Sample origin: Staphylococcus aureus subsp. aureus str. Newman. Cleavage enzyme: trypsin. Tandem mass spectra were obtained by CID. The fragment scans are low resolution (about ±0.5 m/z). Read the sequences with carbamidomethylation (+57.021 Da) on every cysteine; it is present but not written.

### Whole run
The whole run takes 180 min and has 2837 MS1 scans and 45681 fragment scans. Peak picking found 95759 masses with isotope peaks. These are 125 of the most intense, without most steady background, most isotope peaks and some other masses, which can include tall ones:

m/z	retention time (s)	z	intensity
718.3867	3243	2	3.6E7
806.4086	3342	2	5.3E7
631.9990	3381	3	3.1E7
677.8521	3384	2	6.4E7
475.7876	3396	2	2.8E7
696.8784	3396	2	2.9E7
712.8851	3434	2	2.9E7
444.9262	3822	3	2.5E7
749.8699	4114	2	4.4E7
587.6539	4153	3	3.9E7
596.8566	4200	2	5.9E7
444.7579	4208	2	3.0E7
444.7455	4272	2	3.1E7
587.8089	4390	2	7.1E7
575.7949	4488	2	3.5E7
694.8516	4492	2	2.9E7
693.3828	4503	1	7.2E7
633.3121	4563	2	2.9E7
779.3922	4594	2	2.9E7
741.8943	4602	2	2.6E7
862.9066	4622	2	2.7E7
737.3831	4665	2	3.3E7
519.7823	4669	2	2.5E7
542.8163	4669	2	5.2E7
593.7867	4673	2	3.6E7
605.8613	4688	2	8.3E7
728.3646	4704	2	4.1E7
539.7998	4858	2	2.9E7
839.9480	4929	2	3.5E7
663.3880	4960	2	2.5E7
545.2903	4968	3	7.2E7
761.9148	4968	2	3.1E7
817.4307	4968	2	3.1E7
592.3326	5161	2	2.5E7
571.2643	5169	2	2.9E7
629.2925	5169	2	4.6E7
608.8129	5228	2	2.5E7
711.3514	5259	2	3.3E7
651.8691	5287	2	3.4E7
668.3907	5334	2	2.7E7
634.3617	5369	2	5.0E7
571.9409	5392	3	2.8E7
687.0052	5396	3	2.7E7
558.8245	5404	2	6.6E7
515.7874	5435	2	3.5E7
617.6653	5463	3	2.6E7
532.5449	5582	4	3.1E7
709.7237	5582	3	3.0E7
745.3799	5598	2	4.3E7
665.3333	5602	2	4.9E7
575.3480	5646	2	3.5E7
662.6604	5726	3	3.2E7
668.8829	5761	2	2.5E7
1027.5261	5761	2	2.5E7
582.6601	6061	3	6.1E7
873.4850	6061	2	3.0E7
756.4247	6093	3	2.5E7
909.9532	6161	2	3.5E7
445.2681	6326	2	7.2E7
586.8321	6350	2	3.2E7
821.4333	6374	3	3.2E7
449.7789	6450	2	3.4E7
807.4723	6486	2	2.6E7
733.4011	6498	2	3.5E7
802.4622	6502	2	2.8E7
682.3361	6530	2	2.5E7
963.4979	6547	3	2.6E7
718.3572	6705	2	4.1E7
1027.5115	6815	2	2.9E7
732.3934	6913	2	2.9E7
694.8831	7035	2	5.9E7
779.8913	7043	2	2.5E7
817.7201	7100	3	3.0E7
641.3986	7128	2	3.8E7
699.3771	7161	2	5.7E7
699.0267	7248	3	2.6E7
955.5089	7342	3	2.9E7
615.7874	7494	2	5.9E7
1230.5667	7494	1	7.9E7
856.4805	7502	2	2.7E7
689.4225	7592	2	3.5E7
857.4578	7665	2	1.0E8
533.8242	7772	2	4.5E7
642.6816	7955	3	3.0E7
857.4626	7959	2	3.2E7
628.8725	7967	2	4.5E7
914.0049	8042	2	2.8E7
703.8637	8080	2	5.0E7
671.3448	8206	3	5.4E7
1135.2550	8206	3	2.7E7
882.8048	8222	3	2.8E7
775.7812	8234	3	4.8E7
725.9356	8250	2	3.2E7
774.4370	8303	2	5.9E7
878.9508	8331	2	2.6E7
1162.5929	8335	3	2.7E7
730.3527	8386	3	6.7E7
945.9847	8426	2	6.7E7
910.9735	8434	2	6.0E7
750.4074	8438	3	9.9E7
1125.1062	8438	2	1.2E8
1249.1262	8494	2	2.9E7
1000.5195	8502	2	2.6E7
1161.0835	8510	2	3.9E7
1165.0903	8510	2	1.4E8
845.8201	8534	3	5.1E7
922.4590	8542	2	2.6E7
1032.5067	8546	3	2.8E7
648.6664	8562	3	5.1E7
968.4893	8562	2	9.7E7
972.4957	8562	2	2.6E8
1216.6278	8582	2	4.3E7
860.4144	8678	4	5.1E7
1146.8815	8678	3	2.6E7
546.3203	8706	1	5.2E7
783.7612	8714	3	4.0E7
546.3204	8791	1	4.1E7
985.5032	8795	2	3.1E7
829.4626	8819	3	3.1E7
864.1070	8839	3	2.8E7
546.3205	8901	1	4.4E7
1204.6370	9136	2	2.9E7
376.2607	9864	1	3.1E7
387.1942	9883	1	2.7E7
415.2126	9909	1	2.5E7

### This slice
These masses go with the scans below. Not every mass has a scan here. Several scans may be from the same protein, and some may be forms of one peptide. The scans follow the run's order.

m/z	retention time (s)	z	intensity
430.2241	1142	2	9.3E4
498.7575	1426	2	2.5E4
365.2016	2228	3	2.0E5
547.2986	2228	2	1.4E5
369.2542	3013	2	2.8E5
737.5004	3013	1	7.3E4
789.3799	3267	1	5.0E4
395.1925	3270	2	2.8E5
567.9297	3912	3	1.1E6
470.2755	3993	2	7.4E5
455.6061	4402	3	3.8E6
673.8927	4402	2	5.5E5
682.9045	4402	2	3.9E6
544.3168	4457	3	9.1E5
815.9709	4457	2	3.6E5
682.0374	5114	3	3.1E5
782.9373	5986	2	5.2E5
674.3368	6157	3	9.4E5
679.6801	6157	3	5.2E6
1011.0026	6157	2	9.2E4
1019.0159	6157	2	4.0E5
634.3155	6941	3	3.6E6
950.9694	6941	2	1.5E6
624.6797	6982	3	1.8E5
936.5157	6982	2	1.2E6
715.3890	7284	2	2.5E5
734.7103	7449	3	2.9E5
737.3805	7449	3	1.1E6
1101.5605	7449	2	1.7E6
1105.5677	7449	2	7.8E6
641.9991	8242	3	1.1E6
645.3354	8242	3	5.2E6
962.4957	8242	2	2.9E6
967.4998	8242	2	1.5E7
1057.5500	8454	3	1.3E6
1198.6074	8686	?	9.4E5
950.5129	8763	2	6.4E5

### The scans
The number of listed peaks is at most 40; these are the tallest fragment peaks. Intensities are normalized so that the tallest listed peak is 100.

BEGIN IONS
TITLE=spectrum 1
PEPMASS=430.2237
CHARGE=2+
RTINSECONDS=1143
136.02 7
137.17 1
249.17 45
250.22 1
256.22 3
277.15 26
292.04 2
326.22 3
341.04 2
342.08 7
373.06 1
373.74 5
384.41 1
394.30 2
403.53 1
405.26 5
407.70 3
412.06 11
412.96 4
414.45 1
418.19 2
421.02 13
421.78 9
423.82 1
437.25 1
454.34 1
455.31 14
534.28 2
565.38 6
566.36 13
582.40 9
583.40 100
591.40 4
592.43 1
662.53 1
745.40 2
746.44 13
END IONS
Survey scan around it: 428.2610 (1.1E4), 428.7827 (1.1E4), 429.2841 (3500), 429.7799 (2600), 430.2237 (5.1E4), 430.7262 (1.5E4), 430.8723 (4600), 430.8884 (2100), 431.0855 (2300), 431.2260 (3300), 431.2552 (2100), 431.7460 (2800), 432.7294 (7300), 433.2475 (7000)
Proposed sequence: LYQENGK[Label:13C(6)15N(2)] (secure, 99%)
Protein: Uncharacterized protein (NWMN_1746, A0A0H3KHB9)
Annotation:
imm. Y	136.02
a2	249.17
b2	277.15
y5++	292.04
y3	326.22
y6++	373.74
b3	405.26
prec-H2O++	421.02
y4	455.31
b4	534.28
y5-H2O	565.38
y5-NH3	566.36
y5	583.40
y6	746.44

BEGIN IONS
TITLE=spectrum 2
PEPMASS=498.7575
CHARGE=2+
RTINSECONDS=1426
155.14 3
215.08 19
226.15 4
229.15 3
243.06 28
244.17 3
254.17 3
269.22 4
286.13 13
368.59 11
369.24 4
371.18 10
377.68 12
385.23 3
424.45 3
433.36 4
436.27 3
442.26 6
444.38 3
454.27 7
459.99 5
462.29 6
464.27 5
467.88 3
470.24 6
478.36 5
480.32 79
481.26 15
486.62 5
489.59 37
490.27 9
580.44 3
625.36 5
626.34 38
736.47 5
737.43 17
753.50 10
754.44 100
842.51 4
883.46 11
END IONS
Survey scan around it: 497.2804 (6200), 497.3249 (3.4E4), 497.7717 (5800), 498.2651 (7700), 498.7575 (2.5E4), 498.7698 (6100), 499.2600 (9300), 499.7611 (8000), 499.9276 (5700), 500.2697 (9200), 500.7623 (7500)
Proposed sequence: IEQGDEVAK[Label:13C(6)15N(2)] (secure, 99%)
Protein: RNA polymerase sigma factor SigA (sigA, P0A0I8)
Annotation:
y1	155.14
a2	215.08
y2	226.15
b2	243.06
b3	371.18
y7++	377.68
y4-H2O	436.27
y8++	442.26
y4	454.27
prec-H2O++	489.59
y6	626.34
y7-H2O	736.47
y7-NH3	737.43
y7	754.44
b8	842.51
y8	883.46

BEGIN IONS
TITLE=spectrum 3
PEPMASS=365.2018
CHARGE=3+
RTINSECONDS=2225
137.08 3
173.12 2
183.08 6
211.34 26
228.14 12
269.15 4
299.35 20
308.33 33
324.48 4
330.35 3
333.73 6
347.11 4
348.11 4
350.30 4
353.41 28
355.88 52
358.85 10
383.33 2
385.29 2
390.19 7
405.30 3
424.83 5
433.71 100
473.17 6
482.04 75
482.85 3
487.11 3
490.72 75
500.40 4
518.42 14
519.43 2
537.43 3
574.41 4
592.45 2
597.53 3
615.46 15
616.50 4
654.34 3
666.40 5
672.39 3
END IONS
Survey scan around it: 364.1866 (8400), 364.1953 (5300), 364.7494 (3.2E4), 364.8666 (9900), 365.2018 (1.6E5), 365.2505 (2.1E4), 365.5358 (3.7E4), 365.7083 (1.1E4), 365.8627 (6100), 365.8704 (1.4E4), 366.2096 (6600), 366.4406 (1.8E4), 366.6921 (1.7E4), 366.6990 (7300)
Proposed sequence: LNSIEDMK[Label:13C(6)15N(2)]K[Label:13C(6)15N(2)] (secure, 99%)
Protein: pyridoxal kinase (thiD, A0A0H3K777)
Annotation:
b2	228.14
y4++	269.15
y5++	333.73
y6++	390.19
y7++	433.71
y8++	490.72
y4	537.43
b6-H2O	654.34
y5	666.40
b6	672.39

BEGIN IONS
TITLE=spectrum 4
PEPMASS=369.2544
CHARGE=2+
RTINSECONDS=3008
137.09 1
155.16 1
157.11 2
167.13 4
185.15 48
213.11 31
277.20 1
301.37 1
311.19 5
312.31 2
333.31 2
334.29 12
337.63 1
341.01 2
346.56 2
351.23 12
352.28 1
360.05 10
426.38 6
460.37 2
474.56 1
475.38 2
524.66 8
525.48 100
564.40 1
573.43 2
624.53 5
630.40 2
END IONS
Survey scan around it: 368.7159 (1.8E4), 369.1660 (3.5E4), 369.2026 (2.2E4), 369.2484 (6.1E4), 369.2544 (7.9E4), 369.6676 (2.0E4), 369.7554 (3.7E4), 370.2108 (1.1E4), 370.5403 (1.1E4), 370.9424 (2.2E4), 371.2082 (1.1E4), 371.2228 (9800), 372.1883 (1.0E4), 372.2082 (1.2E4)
Proposed sequence: LVVSIAK[Label:13C(6)15N(2)] (secure, 98%)
Protein: RNA polymerase sigma factor SigA (sigA, P0A0I8)
Annotation:
y1	155.16
a2	185.15
b2	213.11
b3	312.31
prec-H2O++	360.05
y4	426.38
y5	525.48
y6	624.53

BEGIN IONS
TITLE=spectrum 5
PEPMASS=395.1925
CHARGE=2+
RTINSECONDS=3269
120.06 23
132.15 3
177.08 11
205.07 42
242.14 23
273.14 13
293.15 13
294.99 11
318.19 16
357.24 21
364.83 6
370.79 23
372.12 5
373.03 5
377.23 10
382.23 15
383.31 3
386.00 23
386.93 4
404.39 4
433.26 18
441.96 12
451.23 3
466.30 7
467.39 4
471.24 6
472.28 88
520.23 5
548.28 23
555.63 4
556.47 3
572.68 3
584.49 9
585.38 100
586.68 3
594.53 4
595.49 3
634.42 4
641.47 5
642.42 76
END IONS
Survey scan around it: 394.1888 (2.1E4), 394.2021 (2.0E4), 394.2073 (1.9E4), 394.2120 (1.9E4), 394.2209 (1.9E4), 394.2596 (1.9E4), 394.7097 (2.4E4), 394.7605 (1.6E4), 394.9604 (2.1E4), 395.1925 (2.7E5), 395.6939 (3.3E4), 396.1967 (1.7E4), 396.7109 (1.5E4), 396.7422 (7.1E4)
Proposed sequence: FGLDDGR[Label:13C(6)15N(4)] (secure, 99%)
Protein: RNA polymerase sigma factor SigA (sigA, P0A0I8)
Annotation:
a2	177.08
b2	205.07
y2	242.14
y5++	293.15
b3	318.19
y3	357.24
b4	433.26
y4	472.28
b5	548.28
y5	585.38
y6	642.42

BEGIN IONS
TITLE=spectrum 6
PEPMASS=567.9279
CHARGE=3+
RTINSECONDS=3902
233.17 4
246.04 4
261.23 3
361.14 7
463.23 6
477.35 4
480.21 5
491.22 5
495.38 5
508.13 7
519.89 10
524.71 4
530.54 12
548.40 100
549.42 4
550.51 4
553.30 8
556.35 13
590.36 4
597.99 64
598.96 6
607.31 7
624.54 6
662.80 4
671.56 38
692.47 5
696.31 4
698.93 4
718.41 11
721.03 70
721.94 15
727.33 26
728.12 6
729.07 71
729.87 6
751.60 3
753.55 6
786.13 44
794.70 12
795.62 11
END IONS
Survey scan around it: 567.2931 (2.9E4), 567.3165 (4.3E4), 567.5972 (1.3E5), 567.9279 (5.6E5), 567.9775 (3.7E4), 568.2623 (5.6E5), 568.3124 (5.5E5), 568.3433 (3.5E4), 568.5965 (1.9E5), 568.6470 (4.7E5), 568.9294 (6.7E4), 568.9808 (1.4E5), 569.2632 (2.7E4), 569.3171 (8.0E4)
Proposed sequence: MNDFVGPVDHGAYNR[Label:13C(6)15N(4)] (secure, 99%)
Protein: pyridoxal kinase (thiD, A0A0H3K777)
Annotation:
b2	246.04
b3	361.14
b4-NH3	491.22
b4	508.13
y9++	519.89
y10++	548.40
y11++	597.99
b5	607.31
y12++	671.56
y6	727.33
y13++	729.07
y14++	786.13

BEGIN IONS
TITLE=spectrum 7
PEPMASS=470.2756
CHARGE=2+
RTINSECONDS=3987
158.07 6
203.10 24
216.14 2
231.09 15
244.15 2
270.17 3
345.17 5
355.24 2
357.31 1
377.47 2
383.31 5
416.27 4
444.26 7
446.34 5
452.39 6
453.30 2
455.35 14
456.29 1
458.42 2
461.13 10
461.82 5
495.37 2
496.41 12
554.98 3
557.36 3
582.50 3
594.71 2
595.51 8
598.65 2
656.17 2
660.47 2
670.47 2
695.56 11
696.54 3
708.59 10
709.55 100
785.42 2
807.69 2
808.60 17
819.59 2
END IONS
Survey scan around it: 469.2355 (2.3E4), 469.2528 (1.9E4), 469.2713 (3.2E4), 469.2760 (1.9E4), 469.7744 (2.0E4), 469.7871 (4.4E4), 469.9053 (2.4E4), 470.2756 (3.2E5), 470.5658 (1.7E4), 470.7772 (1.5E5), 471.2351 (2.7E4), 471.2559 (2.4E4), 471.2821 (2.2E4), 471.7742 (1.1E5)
Proposed sequence: MVNVILDK[Label:13C(6)15N(2)] (secure, 99%)
Protein: Uncharacterized protein (NWMN_1746, A0A0H3KHB9)
Annotation:
a2	203.10
b2	231.09
y2	270.17
b3	345.17
y6++	355.24
y3	383.31
a4	416.27
b4	444.26
prec-H2O++	461.13
y4	496.41
b5	557.36
y5	595.51
b6	670.47
y6	709.55
b7	785.42
y7	808.60

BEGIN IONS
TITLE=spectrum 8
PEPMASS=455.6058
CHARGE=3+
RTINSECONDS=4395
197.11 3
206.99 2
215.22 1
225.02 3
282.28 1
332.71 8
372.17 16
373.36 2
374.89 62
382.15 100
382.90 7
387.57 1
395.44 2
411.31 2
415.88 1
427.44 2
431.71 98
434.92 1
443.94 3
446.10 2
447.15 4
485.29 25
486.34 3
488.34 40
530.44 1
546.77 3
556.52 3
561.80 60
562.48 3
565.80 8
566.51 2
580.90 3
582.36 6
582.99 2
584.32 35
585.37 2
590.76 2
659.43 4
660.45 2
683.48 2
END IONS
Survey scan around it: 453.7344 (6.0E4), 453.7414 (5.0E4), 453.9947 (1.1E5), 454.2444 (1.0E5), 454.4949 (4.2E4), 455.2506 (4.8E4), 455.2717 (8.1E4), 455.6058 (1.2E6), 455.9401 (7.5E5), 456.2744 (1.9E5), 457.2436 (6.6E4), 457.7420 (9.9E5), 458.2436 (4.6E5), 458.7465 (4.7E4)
Proposed sequence: EIFLVVTGANK[Label:13C(6)15N(2)]R[Label:13C(6)15N(4)] (uncertain, 50%); alternatively EIFIVVTGANK[Label:13C(6)15N(2)]R[Label:13C(6)15N(4)] (uncertain, 50%)
I/L variants: identical fragment masses.
Protein: Uncharacterized protein (NWMN_1746, A0A0H3KHB9)
Annotation, taking the likeliest candidate:
y6++	332.71
b3-H2O	372.17
b3-H2O 13C	373.36
y10+++	374.89
y7++	382.15
y8++	431.71
b4-H2O	485.29
b4-H2O 13C	486.34
y9++ or y4-H2O	488.34
y10++	561.80
b5-H2O	584.32
b5-H2O 13C	585.37

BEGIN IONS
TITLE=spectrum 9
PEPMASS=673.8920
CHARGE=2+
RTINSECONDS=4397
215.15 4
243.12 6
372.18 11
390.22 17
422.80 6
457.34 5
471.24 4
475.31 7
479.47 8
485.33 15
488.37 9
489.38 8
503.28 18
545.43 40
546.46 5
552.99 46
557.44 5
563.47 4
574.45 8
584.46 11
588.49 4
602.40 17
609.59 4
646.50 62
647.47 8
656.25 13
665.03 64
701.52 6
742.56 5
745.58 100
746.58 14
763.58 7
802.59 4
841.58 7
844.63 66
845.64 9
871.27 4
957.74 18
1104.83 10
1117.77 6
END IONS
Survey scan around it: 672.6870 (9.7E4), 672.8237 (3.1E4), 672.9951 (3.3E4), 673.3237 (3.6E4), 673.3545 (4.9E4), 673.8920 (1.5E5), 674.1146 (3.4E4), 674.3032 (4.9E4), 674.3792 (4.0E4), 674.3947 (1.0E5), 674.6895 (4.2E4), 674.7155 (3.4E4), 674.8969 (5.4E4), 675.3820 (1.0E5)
Proposed sequence: EIFLVVTGANKR (uncertain, 50%); alternatively EIFIVVTGANKR (uncertain, 50%)
I/L variants: identical fragment masses.
Protein: Uncharacterized protein (NWMN_1746, A0A0H3KHB9)
Annotation, taking the likeliest candidate:
a2	215.15
b2	243.12
b3-H2O	372.18
b3	390.22
y8++	422.80
a4	475.31
y9++	479.47
b4-H2O	485.33
y4	488.37
b4	503.28
y5	545.43
y5 13C	546.46
y10++	552.99
a5	574.45
b5-H2O	584.46
b5	602.40
y11++	609.59
y6	646.50
y6 13C	647.47
prec-H2O++	665.03
b6	701.52
y7	745.58
y7 13C	746.58
b7	802.59
b8-H2O	841.58
y8	844.63
y8 13C	845.64
y9	957.74
y10	1104.83

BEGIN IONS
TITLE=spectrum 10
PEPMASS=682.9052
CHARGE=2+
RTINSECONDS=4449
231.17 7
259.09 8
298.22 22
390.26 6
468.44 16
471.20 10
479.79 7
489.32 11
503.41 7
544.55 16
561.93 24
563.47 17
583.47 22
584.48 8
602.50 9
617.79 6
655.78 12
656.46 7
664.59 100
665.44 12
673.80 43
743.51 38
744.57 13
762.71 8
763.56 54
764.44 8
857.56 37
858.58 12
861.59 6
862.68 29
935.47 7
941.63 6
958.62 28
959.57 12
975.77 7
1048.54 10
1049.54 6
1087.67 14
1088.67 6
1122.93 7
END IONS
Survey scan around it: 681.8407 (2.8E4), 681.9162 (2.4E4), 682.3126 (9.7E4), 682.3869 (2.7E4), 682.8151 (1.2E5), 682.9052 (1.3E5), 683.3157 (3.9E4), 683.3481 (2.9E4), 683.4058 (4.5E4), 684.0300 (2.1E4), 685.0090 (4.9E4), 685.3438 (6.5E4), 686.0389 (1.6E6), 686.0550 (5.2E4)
Proposed sequence: EIFLVVTGANK[Label:13C(6)15N(2)]R[Label:13C(6)15N(4)] (uncertain, 50%); alternatively EIFIVVTGANK[Label:13C(6)15N(2)]R[Label:13C(6)15N(4)] (uncertain, 50%)
I/L variants: identical fragment masses.
Protein: Uncharacterized protein (NWMN_1746, A0A0H3KHB9)
Annotation, taking the likeliest candidate:
b3	390.26
y4-NH3	489.32
b4	503.41
y10++	561.93
y5	563.47
b5	602.50
y6	664.59
y6 13C	665.44
prec-H2O++	673.80
y7	763.56
y7 13C	764.44
y8	862.68
y9-NH3	958.62
y9-NH3 13C	959.57
y9	975.77
y10	1122.93

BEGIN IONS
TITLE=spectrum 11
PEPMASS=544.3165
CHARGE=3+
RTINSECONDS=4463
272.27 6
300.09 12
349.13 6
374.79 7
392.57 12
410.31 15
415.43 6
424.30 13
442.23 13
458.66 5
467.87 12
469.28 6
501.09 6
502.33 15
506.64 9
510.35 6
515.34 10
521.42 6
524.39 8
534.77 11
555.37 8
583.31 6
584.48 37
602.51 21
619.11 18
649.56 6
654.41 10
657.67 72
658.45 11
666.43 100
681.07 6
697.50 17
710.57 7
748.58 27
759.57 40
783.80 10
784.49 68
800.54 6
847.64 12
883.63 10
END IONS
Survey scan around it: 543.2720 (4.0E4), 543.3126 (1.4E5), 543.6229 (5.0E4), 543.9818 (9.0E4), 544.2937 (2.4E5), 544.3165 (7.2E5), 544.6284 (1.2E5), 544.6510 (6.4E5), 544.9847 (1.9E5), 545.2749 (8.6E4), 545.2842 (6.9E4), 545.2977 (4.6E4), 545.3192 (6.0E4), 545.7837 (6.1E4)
Proposed sequence: GK[Label:13C(6)15N(2)]LTLQVVSIDEQGK[Label:13C(6)15N(2)] (secure, 99%)
Protein: Uncharacterized protein (NWMN_1746, A0A0H3KHB9)
Annotation:
b7++	374.79
b8-H2O++	415.43
b8++	424.30
y8++	442.23
b9++	467.87
y4	469.28
b5	521.42
b10++	524.39
y5	584.48
b6	649.56
y6	697.50
b7	748.58
y7	784.49
b8	847.64
y8	883.63

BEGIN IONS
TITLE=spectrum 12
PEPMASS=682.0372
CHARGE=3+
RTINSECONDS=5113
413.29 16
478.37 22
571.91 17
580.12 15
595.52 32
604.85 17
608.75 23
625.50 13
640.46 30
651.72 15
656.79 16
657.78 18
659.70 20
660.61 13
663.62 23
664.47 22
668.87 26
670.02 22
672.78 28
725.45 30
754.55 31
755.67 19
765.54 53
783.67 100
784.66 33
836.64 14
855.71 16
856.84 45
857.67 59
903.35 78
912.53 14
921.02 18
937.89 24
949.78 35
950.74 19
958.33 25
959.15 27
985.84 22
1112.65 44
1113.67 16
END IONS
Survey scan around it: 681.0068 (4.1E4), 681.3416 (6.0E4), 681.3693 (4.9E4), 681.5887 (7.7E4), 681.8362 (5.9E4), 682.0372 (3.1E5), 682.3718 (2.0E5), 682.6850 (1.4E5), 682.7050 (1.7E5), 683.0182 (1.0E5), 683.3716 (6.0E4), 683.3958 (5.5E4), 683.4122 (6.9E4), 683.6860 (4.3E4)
Proposed sequence: M[Oxidation]VNVILDK[Label:13C(6)15N(2)]EAAAGLPEDVK[Label:13C(6)15N(2)] (outside chance, 25%)
Protein: Uncharacterized protein (NWMN_1746, A0A0H3KHB9), if the peptide is right
Annotation:
y5	595.52
b11++	604.85
b12++	640.46
b13++	668.87
b14++	725.45
y7	765.54
y8	836.64

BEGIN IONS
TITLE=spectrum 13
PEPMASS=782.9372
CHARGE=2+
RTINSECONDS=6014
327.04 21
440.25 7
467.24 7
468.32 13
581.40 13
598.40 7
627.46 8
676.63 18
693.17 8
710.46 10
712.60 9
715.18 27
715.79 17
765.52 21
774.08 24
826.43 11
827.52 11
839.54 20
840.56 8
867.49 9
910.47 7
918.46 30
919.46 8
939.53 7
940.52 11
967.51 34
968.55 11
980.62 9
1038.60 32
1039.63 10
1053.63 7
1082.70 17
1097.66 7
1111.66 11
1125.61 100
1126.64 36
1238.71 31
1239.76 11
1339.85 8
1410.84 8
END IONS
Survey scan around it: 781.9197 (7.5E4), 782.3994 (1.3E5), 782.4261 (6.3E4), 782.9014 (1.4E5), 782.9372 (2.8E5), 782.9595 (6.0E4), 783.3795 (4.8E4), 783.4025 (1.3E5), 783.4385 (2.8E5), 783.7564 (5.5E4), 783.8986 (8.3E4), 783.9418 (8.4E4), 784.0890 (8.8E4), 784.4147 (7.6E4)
Proposed sequence: VNLLSAQEEIELAK[Label:13C(6)15N(2)] (secure, 99%)
Protein: RNA polymerase sigma factor SigA (sigA, P0A0I8)
Annotation:
b4	440.25
y4	468.32
y5 or b6-NH3	581.40
b6	598.40
y12++	676.63
y6	710.46
prec-H2O++	774.08
a8	827.52
y7	839.54
y7 13C	840.56
y8	967.51
y8 13C	968.55
y9	1038.60
y9 13C	1039.63
b10	1097.66
y10	1125.61
y10 13C	1126.64
y11	1238.71
y11 13C	1239.76
b12	1339.85
b13	1410.84

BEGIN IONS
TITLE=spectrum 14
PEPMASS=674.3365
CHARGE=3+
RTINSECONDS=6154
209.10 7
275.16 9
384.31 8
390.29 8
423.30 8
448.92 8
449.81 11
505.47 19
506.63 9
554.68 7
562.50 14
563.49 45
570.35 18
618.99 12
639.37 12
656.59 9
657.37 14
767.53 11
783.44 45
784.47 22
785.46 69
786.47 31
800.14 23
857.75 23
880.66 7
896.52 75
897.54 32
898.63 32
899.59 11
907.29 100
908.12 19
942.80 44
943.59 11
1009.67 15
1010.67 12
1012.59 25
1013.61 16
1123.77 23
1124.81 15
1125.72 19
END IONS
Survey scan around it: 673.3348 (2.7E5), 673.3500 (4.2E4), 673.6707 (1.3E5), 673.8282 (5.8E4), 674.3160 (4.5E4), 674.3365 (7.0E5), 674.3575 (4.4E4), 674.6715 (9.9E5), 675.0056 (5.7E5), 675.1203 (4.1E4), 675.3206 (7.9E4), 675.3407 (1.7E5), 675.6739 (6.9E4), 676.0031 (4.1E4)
Proposed sequence: HAVDFSQINILDYDDKK (secure, 99%)
Protein: Uncharacterized protein (NWMN_1746, A0A0H3KHB9)
Annotation:
b2	209.10
y2	275.16
b7-H2O++	384.31
y3	390.29
b4	423.30
y7++	448.92
b8++	449.81
y8++ or y4	505.47
y9++	562.50
b10++	563.49
b5	570.35
y10++	618.99
b6-H2O	639.37
b6	657.37
b7-H2O	767.53
y6	783.44
y6 13C	784.47
b7	785.46
b7 13C	786.47
y13++	800.14
y14++	857.75
b8-H2O	880.66
y7	896.52
y7 13C	897.54
y15++	907.29
y16++	942.80
y8	1009.67
y8 13C	1010.67
b9	1012.59
b9 13C	1013.61
y9	1123.77
y9 13C	1124.81
b10	1125.72

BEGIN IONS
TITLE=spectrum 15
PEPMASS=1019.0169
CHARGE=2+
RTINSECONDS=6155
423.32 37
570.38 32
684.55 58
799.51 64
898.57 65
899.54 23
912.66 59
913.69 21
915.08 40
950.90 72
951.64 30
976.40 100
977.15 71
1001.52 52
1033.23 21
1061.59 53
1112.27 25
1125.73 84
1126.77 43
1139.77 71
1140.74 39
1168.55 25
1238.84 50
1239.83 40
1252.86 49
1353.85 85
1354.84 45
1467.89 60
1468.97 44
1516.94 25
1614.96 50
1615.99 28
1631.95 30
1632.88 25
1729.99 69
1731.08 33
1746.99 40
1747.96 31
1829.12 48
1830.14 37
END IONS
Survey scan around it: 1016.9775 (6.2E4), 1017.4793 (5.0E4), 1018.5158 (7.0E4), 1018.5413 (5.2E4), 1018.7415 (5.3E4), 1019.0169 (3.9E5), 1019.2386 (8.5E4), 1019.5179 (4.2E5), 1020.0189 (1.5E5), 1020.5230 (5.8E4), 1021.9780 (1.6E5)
Compared with scan 14, this peptide measures about 16.03 Da heavier. Recurring here: scan 14's b4, b5 and b10. Shifted by that mass, divided by the ion's charge: scan 14's y6 to 799.51, y7 to 912.66, y9 to 1139.77, y15++ to 915.08, y16++ to 950.90.
Proposed sequence: HAVDFSQINILDYDDK[Label:13C(6)15N(2)]K[Label:13C(6)15N(2)] (secure, 99%)
Protein: Uncharacterized protein (NWMN_1746, A0A0H3KHB9)
Annotation:
b4	423.32
b5	570.38
y5	684.55
y6	799.51
b8	898.57
b8 13C	899.54
y7	912.66
y7 13C	913.69
y15++	915.08
y16++	950.90
b10	1125.73
b10 13C	1126.77
y9	1139.77
y9 13C	1140.74
b11	1238.84
b11 13C	1239.83
y10	1252.86
b12	1353.85
b12 13C	1354.84
y12	1467.89
y12 13C	1468.97
b13	1516.94
y13	1614.96
y13 13C	1615.99
b14	1631.95
b14 13C	1632.88
y14	1729.99
y14 13C	1731.08
b15	1746.99
b15 13C	1747.96
y15	1829.12
y15 13C	1830.14

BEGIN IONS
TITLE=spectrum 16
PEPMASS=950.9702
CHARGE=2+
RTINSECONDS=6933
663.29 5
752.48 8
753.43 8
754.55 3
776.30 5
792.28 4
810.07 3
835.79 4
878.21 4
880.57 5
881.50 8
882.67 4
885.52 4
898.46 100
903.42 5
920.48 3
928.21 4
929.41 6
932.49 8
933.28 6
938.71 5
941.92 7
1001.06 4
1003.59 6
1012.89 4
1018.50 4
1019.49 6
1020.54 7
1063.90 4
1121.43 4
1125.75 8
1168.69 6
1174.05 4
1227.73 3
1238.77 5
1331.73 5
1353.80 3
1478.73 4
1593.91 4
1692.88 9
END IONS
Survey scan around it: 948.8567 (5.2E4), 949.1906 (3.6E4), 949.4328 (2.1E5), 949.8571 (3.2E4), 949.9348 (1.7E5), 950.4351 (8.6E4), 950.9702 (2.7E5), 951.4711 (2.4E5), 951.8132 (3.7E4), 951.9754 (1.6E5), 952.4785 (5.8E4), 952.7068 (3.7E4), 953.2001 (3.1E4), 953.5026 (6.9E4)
Against scan 15, the neutral mass is about 136.09 Da lighter. Shared peaks include that scan's b8, b10, b11 and b12. Moved by the same mass: scan 15's y6 to 663.29 (y5 here), y7 to 776.30 (y6 here), y9 to 1003.59 (y8 here), y12 to 1331.73 (y11 here), y13 to 1478.73 (y12 here).
Proposed sequence: HAVDFSQINILDYDDK[Label:13C(6)15N(2)] (probable, 90%)
Protein: Uncharacterized protein (NWMN_1746, A0A0H3KHB9)
Annotation:
y5	663.29
y6	776.30
b8-H2O	880.57
b8-NH3	881.50
b8	898.46
y8	1003.59
b10	1125.75
y10-NH3	1227.73
b11	1238.77
y11	1331.73
b12	1353.80
y12	1478.73
y13	1593.91
y14	1692.88

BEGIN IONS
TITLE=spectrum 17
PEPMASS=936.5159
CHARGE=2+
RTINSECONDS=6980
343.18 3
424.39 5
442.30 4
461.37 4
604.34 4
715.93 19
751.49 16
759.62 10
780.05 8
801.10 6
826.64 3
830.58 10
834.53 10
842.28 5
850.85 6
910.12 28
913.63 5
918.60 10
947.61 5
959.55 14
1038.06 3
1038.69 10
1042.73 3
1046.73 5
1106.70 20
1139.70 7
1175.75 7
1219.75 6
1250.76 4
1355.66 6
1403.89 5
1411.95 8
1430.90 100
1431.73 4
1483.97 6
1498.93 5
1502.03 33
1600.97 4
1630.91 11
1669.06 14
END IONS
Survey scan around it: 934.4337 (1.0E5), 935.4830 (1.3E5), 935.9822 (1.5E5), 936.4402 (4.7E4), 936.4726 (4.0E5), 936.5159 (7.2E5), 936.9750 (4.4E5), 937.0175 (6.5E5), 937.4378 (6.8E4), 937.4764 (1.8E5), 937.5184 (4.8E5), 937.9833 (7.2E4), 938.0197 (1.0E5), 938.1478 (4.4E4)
Proposed sequence: ATVVAPNLFEAGQLSGLGK (secure, 99%)
Protein: pyridoxal kinase (thiD, A0A0H3K777)
Annotation:
b5-H2O	424.39
b5	442.30
y5	461.37
y14++	715.93
y15++	751.49
y8	759.62
y16++	801.10
y9	830.58
y17++	850.85
b9	913.63
y10	959.55
b10	1042.73
y11	1106.70
y12	1219.75
b14	1411.95
y14	1430.90
y14 13C	1431.73
y15-H2O	1483.97
b15	1498.93
y15	1502.03
y16	1600.97
b17	1669.06

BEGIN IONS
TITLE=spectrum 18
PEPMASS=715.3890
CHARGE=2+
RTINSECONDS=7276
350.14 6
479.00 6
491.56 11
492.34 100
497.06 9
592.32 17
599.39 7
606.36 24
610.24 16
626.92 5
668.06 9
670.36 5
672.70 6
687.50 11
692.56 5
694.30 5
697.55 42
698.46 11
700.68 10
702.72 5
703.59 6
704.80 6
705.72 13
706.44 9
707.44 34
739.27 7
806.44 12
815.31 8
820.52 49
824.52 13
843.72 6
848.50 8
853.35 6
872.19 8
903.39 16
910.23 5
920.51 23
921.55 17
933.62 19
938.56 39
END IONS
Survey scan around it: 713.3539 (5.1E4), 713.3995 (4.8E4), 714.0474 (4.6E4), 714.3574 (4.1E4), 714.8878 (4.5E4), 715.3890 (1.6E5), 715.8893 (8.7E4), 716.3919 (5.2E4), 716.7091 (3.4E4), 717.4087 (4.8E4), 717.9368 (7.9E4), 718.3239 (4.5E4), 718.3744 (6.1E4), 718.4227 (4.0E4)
Proposed sequence: SFDFILTNPPIR[Label:13C(6)15N(4)] (secure, 99%)
Protein: Uncharacterized protein (NWMN_0503, A0A0H3KEL6)
Annotation:
b3	350.14
y4	492.34
b5-H2O	592.32
y5	606.36
b5	610.24
prec-H2O++	706.44
y6	707.44
b7-H2O	806.44
y7	820.52
b7	824.52
b8-H2O	920.51
b8-H2O 13C	921.55
y8	933.62
b8	938.56

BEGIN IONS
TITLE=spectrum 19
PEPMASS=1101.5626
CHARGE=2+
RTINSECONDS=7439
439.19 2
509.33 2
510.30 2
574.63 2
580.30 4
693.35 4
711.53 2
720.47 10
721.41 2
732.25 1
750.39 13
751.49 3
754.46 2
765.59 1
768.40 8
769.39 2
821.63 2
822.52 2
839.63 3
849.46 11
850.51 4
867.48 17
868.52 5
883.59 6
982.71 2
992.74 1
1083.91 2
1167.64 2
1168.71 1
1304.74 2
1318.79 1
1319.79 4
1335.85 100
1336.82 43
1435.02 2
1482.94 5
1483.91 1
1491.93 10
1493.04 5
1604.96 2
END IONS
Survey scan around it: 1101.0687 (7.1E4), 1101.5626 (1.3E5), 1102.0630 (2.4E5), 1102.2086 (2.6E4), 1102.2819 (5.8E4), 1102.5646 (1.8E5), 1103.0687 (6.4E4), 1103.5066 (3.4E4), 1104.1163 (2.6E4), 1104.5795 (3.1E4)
Proposed sequence: SYFEALGVPAGQVYPIAYEK (secure, 99%)
Protein: Uncharacterized protein (NWMN_1746, A0A0H3KHB9)
Annotation:
b4-H2O	509.33
b5-H2O	580.30
b6-H2O	693.35
b6	711.53
y6	720.47
y6 13C	721.41
b7-H2O	750.39
b7-H2O 13C	751.49
b7	768.40
b7 13C	769.39
a8	839.63
b8-H2O	849.46
b8-H2O 13C	850.51
b8	867.48
b8 13C	868.52
y7	883.59
y8	982.71
y10	1167.64
y10 13C	1168.71
b13	1319.79
y12	1335.85
y12 13C	1336.82
y13	1435.02
b14	1482.94
b14 13C	1483.91
y14	1491.93
y14 13C	1493.04

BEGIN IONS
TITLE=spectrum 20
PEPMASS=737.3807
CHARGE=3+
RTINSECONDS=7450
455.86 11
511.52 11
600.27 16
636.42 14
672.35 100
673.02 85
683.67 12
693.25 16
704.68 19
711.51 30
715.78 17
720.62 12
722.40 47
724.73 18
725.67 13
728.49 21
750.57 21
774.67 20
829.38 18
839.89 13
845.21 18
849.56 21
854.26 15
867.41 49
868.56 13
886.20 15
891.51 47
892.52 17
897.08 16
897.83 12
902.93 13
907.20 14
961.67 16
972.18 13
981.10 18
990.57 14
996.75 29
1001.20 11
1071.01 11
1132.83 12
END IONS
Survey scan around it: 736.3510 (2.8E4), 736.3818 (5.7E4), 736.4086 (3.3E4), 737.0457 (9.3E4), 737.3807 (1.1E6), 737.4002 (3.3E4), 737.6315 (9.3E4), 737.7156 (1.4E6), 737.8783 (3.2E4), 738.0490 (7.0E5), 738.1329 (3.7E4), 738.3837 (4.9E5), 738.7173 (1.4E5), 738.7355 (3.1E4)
Compared with scan 19, the neutral mass is about 8.01 Da heavier. The peaks in common include scan 19's b6 and b8. Shifted by that mass: that scan's y6 to 728.49, y7 to 891.51, y8 to 990.57.
Proposed sequence: SYFEALGVPAGQVYPIAYEK[Label:13C(6)15N(2)] (probable, 90%)
Protein: Uncharacterized protein (NWMN_1746, A0A0H3KHB9)
Annotation:
y12++	672.35
b6	711.51
y6	728.49
y14++	750.57
b8-H2O	849.56
b8	867.41
b8 13C	868.56
y7	891.51
y7 13C	892.52
y17++	907.20
y8	990.57

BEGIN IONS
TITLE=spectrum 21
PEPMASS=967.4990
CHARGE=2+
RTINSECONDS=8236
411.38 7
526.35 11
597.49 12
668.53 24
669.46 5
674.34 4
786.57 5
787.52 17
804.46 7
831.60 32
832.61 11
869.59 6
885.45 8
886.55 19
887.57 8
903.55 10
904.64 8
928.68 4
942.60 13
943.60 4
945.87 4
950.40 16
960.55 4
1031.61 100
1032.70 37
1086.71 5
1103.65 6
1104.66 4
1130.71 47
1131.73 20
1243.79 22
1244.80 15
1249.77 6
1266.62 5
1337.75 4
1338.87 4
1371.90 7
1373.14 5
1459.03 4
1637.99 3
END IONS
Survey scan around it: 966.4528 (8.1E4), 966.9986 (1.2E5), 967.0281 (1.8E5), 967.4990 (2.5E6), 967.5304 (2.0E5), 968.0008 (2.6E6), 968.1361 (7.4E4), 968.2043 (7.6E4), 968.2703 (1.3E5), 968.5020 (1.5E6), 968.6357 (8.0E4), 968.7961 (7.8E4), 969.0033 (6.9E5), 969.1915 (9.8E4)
Proposed sequence: VFDNSQLVAEYAADIIR[Label:13C(6)15N(4)] (secure, 99%)
Protein: Uncharacterized protein (NWMN_1746, A0A0H3KHB9)
Annotation:
y3	411.38
y4	526.35
y5	597.49
y6	668.53
y6 13C	669.46
b6-NH3	674.34
b7-H2O	786.57
b7	804.46
y7	831.60
y7 13C	832.61
b8-H2O	885.45
b8-NH3	886.55
b8-NH3 13C	887.57
b8	903.55
y8-H2O	942.60
y8	960.55
y9	1031.61
y9 13C	1032.70
b10-NH3	1086.71
b10	1103.65
b10 13C	1104.66
y10	1130.71
y10 13C	1131.73
y11	1243.79
y11 13C	1244.80
b11-NH3	1249.77
b11	1266.62
b12	1337.75
b12 13C	1338.87
y12	1371.90
y13	1459.03

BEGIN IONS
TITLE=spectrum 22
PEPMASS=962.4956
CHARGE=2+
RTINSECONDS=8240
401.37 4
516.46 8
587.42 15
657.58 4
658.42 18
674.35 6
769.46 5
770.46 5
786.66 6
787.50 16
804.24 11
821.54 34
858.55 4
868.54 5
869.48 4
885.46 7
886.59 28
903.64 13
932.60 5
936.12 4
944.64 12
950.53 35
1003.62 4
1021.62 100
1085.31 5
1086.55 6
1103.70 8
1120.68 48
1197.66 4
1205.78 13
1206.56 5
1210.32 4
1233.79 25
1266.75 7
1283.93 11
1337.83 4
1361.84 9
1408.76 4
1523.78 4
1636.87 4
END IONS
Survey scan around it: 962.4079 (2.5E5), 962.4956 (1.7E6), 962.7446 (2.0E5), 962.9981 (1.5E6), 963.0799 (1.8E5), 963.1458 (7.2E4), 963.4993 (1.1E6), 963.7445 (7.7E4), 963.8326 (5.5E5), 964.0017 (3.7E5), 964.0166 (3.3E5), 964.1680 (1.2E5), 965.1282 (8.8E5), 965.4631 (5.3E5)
Against scan 21, this peptide measures about 10.01 Da lighter. The peaks in common include scan 21's b8, b11 and b12. Shifted by that mass: that scan's y3 to 401.37, y4 to 516.46, y5 to 587.42, y6 to 658.42, y7 to 821.54.
Proposed sequence: VFDNSQLVAEYAADIIR (secure, 99%)
Protein: Uncharacterized protein (NWMN_1746, A0A0H3KHB9)
Annotation:
y3	401.37
y4	516.46
y5	587.42
y6	658.42
b6-NH3	674.35
b7-NH3	787.50
y7	821.54
b8-H2O	885.46
b8-NH3	886.59
b8	903.64
y8-H2O	932.60
y8	950.53
y9-H2O	1003.62
y9	1021.62
b10-NH3	1086.55
y10	1120.68
y11	1233.79
b11	1266.75
b12	1337.83
y12	1361.84
b13	1408.76
b14	1523.78
b15	1636.87

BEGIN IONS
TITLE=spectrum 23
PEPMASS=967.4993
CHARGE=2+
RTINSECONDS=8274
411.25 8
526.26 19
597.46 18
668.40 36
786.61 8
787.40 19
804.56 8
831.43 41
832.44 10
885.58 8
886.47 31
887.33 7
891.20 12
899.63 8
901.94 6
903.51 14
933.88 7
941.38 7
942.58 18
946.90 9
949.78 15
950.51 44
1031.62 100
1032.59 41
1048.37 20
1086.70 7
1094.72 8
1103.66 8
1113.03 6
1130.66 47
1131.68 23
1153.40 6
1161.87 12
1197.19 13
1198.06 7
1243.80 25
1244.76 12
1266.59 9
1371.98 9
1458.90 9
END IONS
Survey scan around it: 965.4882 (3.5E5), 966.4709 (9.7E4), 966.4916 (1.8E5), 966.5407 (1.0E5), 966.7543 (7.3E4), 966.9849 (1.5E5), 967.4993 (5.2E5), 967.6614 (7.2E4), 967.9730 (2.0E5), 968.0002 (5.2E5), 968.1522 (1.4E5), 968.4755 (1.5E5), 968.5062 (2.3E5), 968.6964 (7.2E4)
Same precursor as scan 21. The peaks in common include scan 21's y5, y6, y7, y9, y10, y11, y12 and y13.
Proposed sequence: VFDNSQLVAEYAADIIR[Label:13C(6)15N(4)] (secure, 99%)
Protein: Uncharacterized protein (NWMN_1746, A0A0H3KHB9)
Annotation:
y3	411.25
y4	526.26
y5	597.46
y6	668.40
b7-H2O	786.61
b7-NH3	787.40
b7	804.56
y7	831.43
y7 13C	832.44
b8-H2O	885.58
b8-NH3	886.47
b8-NH3 13C	887.33
b8	903.51
y8-H2O	942.58
y9	1031.62
y9 13C	1032.59
b10-NH3	1086.70
b10	1103.66
y10	1130.66
y10 13C	1131.68
y11	1243.80
y11 13C	1244.76
b11	1266.59
y12	1371.98
y13	1458.90

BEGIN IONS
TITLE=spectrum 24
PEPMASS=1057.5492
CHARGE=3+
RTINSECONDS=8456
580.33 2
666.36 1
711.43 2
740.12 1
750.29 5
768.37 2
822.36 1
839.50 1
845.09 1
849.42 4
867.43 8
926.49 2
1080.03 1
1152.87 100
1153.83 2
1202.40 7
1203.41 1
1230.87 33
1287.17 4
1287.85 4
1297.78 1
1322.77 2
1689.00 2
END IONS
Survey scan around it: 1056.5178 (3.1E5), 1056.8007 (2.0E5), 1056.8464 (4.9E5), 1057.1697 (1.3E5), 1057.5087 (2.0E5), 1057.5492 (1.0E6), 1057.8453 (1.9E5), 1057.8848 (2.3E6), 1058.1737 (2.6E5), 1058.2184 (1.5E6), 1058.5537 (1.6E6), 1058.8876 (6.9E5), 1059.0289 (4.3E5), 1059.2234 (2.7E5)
Compared with scan 19, the neutral mass is about 968.52 Da heavier. Shared peaks include that scan's b6, b7 and b8. Moved by the same mass: that scan's y6 to 1689.00 (y15 here).
Proposed sequence: SYFEALGVPAGQVYPIAYEKDAIELIADK (probable, 90%)
Protein: Uncharacterized protein (NWMN_1746, A0A0H3KHB9)
Annotation:
b6	711.43
b7-H2O	750.29
b7	768.37
b8-H2O	849.42
b8	867.43
y16++	926.49
y21++	1152.87
y22++	1202.40
y23++	1230.87
y24++	1287.17
y15	1689.00

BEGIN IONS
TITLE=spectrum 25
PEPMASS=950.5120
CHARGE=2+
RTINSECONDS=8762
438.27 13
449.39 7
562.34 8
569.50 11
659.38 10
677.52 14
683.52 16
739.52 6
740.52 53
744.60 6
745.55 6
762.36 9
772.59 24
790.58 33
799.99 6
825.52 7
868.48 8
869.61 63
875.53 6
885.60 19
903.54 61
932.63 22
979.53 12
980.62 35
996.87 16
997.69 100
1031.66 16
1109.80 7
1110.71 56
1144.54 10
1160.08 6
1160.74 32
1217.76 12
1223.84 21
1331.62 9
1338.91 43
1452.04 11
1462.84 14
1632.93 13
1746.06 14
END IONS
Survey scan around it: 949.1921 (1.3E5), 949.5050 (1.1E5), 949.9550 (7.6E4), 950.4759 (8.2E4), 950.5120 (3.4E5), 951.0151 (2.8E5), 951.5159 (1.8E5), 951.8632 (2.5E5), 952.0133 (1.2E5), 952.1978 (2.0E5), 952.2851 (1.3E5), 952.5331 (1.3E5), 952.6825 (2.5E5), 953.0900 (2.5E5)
Proposed sequence: GMLFLDLIQEGNMGLIK[Label:13C(6)15N(2)] (secure, 99%)
Protein: RNA polymerase sigma factor SigA (sigA, P0A0I8)
Annotation:
y4	438.27
b4	449.39
b5	562.34
y5	569.50
b6-H2O	659.38
b6	677.52
y6	683.52
y7	740.52
b7-H2O	772.59
b7	790.58
y14++	799.99
y8	869.61
a8	875.53
b8-H2O	885.60
b8	903.54
y9-NH3	980.62
y9	997.69
b9	1031.66
y10	1110.71
b10	1160.74
b11	1217.76
y11	1223.84
y12	1338.91
y13	1452.04
b13	1462.84
b15	1632.93
b16	1746.06

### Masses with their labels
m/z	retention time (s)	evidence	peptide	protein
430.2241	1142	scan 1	LYQENGK[Label:13C(6)15N(2)]	Uncharacterized protein (A0A0H3KHB9)
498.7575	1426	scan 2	IEQGDEVAK[Label:13C(6)15N(2)]	sigA
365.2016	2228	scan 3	LNSIEDMK[Label:13C(6)15N(2)]K[Label:13C(6)15N(2)]	thiD
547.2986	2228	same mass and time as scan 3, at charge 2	LNSIEDMK[Label:13C(6)15N(2)]K[Label:13C(6)15N(2)]	thiD
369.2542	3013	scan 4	LVVSIAK[Label:13C(6)15N(2)]	sigA
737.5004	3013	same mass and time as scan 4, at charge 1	LVVSIAK[Label:13C(6)15N(2)]	sigA
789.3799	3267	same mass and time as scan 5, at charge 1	FGLDDGR[Label:13C(6)15N(4)]	sigA
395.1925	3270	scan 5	FGLDDGR[Label:13C(6)15N(4)]	sigA
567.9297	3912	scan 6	MNDFVGPVDHGAYNR[Label:13C(6)15N(4)]	thiD
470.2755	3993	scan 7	MVNVILDK[Label:13C(6)15N(2)]	Uncharacterized protein (A0A0H3KHB9)
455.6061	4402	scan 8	EIFLVVTGANK[Label:13C(6)15N(2)]R[Label:13C(6)15N(4)] (I or L uncertain)	Uncharacterized protein (A0A0H3KHB9)
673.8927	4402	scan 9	EIFLVVTGANKR (I or L uncertain)	Uncharacterized protein (A0A0H3KHB9)
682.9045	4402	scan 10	EIFLVVTGANK[Label:13C(6)15N(2)]R[Label:13C(6)15N(4)] (I or L uncertain)	Uncharacterized protein (A0A0H3KHB9)
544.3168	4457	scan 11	GK[Label:13C(6)15N(2)]LTLQVVSIDEQGK[Label:13C(6)15N(2)]	Uncharacterized protein (A0A0H3KHB9)
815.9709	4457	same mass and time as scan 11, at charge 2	GK[Label:13C(6)15N(2)]LTLQVVSIDEQGK[Label:13C(6)15N(2)]	Uncharacterized protein (A0A0H3KHB9)
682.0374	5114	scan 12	M[Oxidation]VNVILDK[Label:13C(6)15N(2)]EAAAGLPEDVK[Label:13C(6)15N(2)] (only a guess)	Uncharacterized protein (A0A0H3KHB9), if the peptide is right
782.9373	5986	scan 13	VNLLSAQEEIELAK[Label:13C(6)15N(2)]	sigA
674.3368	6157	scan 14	HAVDFSQINILDYDDKK	Uncharacterized protein (A0A0H3KHB9)
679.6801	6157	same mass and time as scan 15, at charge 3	HAVDFSQINILDYDDK[Label:13C(6)15N(2)]K[Label:13C(6)15N(2)]	Uncharacterized protein (A0A0H3KHB9)
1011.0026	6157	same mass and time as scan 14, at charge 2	HAVDFSQINILDYDDKK	Uncharacterized protein (A0A0H3KHB9)
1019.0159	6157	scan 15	HAVDFSQINILDYDDK[Label:13C(6)15N(2)]K[Label:13C(6)15N(2)]	Uncharacterized protein (A0A0H3KHB9)
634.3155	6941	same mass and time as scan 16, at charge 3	HAVDFSQINILDYDDK[Label:13C(6)15N(2)]	Uncharacterized protein (A0A0H3KHB9)
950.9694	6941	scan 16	HAVDFSQINILDYDDK[Label:13C(6)15N(2)]	Uncharacterized protein (A0A0H3KHB9)
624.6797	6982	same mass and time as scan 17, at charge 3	ATVVAPNLFEAGQLSGLGK	thiD
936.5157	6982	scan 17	ATVVAPNLFEAGQLSGLGK	thiD
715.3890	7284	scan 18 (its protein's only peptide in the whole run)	SFDFILTNPPIR[Label:13C(6)15N(4)]	Uncharacterized protein (A0A0H3KEL6) (rests on one peptide)
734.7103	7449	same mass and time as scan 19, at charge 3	SYFEALGVPAGQVYPIAYEK	Uncharacterized protein (A0A0H3KHB9)
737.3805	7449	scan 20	SYFEALGVPAGQVYPIAYEK[Label:13C(6)15N(2)]	Uncharacterized protein (A0A0H3KHB9)
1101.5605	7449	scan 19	SYFEALGVPAGQVYPIAYEK	Uncharacterized protein (A0A0H3KHB9)
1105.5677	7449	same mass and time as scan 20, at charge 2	SYFEALGVPAGQVYPIAYEK[Label:13C(6)15N(2)]	Uncharacterized protein (A0A0H3KHB9)
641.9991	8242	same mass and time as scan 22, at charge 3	VFDNSQLVAEYAADIIR	Uncharacterized protein (A0A0H3KHB9)
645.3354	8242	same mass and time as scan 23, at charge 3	VFDNSQLVAEYAADIIR[Label:13C(6)15N(4)]	Uncharacterized protein (A0A0H3KHB9)
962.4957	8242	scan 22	VFDNSQLVAEYAADIIR	Uncharacterized protein (A0A0H3KHB9)
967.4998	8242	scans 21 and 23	VFDNSQLVAEYAADIIR[Label:13C(6)15N(4)]	Uncharacterized protein (A0A0H3KHB9)
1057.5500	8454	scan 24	SYFEALGVPAGQVYPIAYEKDAIELIADK	Uncharacterized protein (A0A0H3KHB9)
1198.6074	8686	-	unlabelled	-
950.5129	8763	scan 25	GMLFLDLIQEGNMGLIK[Label:13C(6)15N(2)]	sigA

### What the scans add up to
- Scans 1, 7, 8, 9, 10, 11, 14, 15, 16, 19, 20, 21, 22, 23 and 24: 9 peptides of Uncharacterized protein (NWMN_1746, A0A0H3KHB9). These scans cover residues 7-23, 56-101, 109-123, 137-148, 154-160 and 173-180 of its 199 residues. Scan 12 may belong here too.
- Scans 2, 4, 5, 13 and 25: 5 peptides of RNA polymerase sigma factor SigA (sigA, P0A0I8). These scans cover residues 109-122, 124-132, 142-148, 154-170 and 319-325 of its 368 residues.
- Scans 3, 6 and 17: 3 peptides of pyridoxal kinase (thiD, A0A0H3K777). These scans cover residues 133-160 and 251-265 of its 276 residues.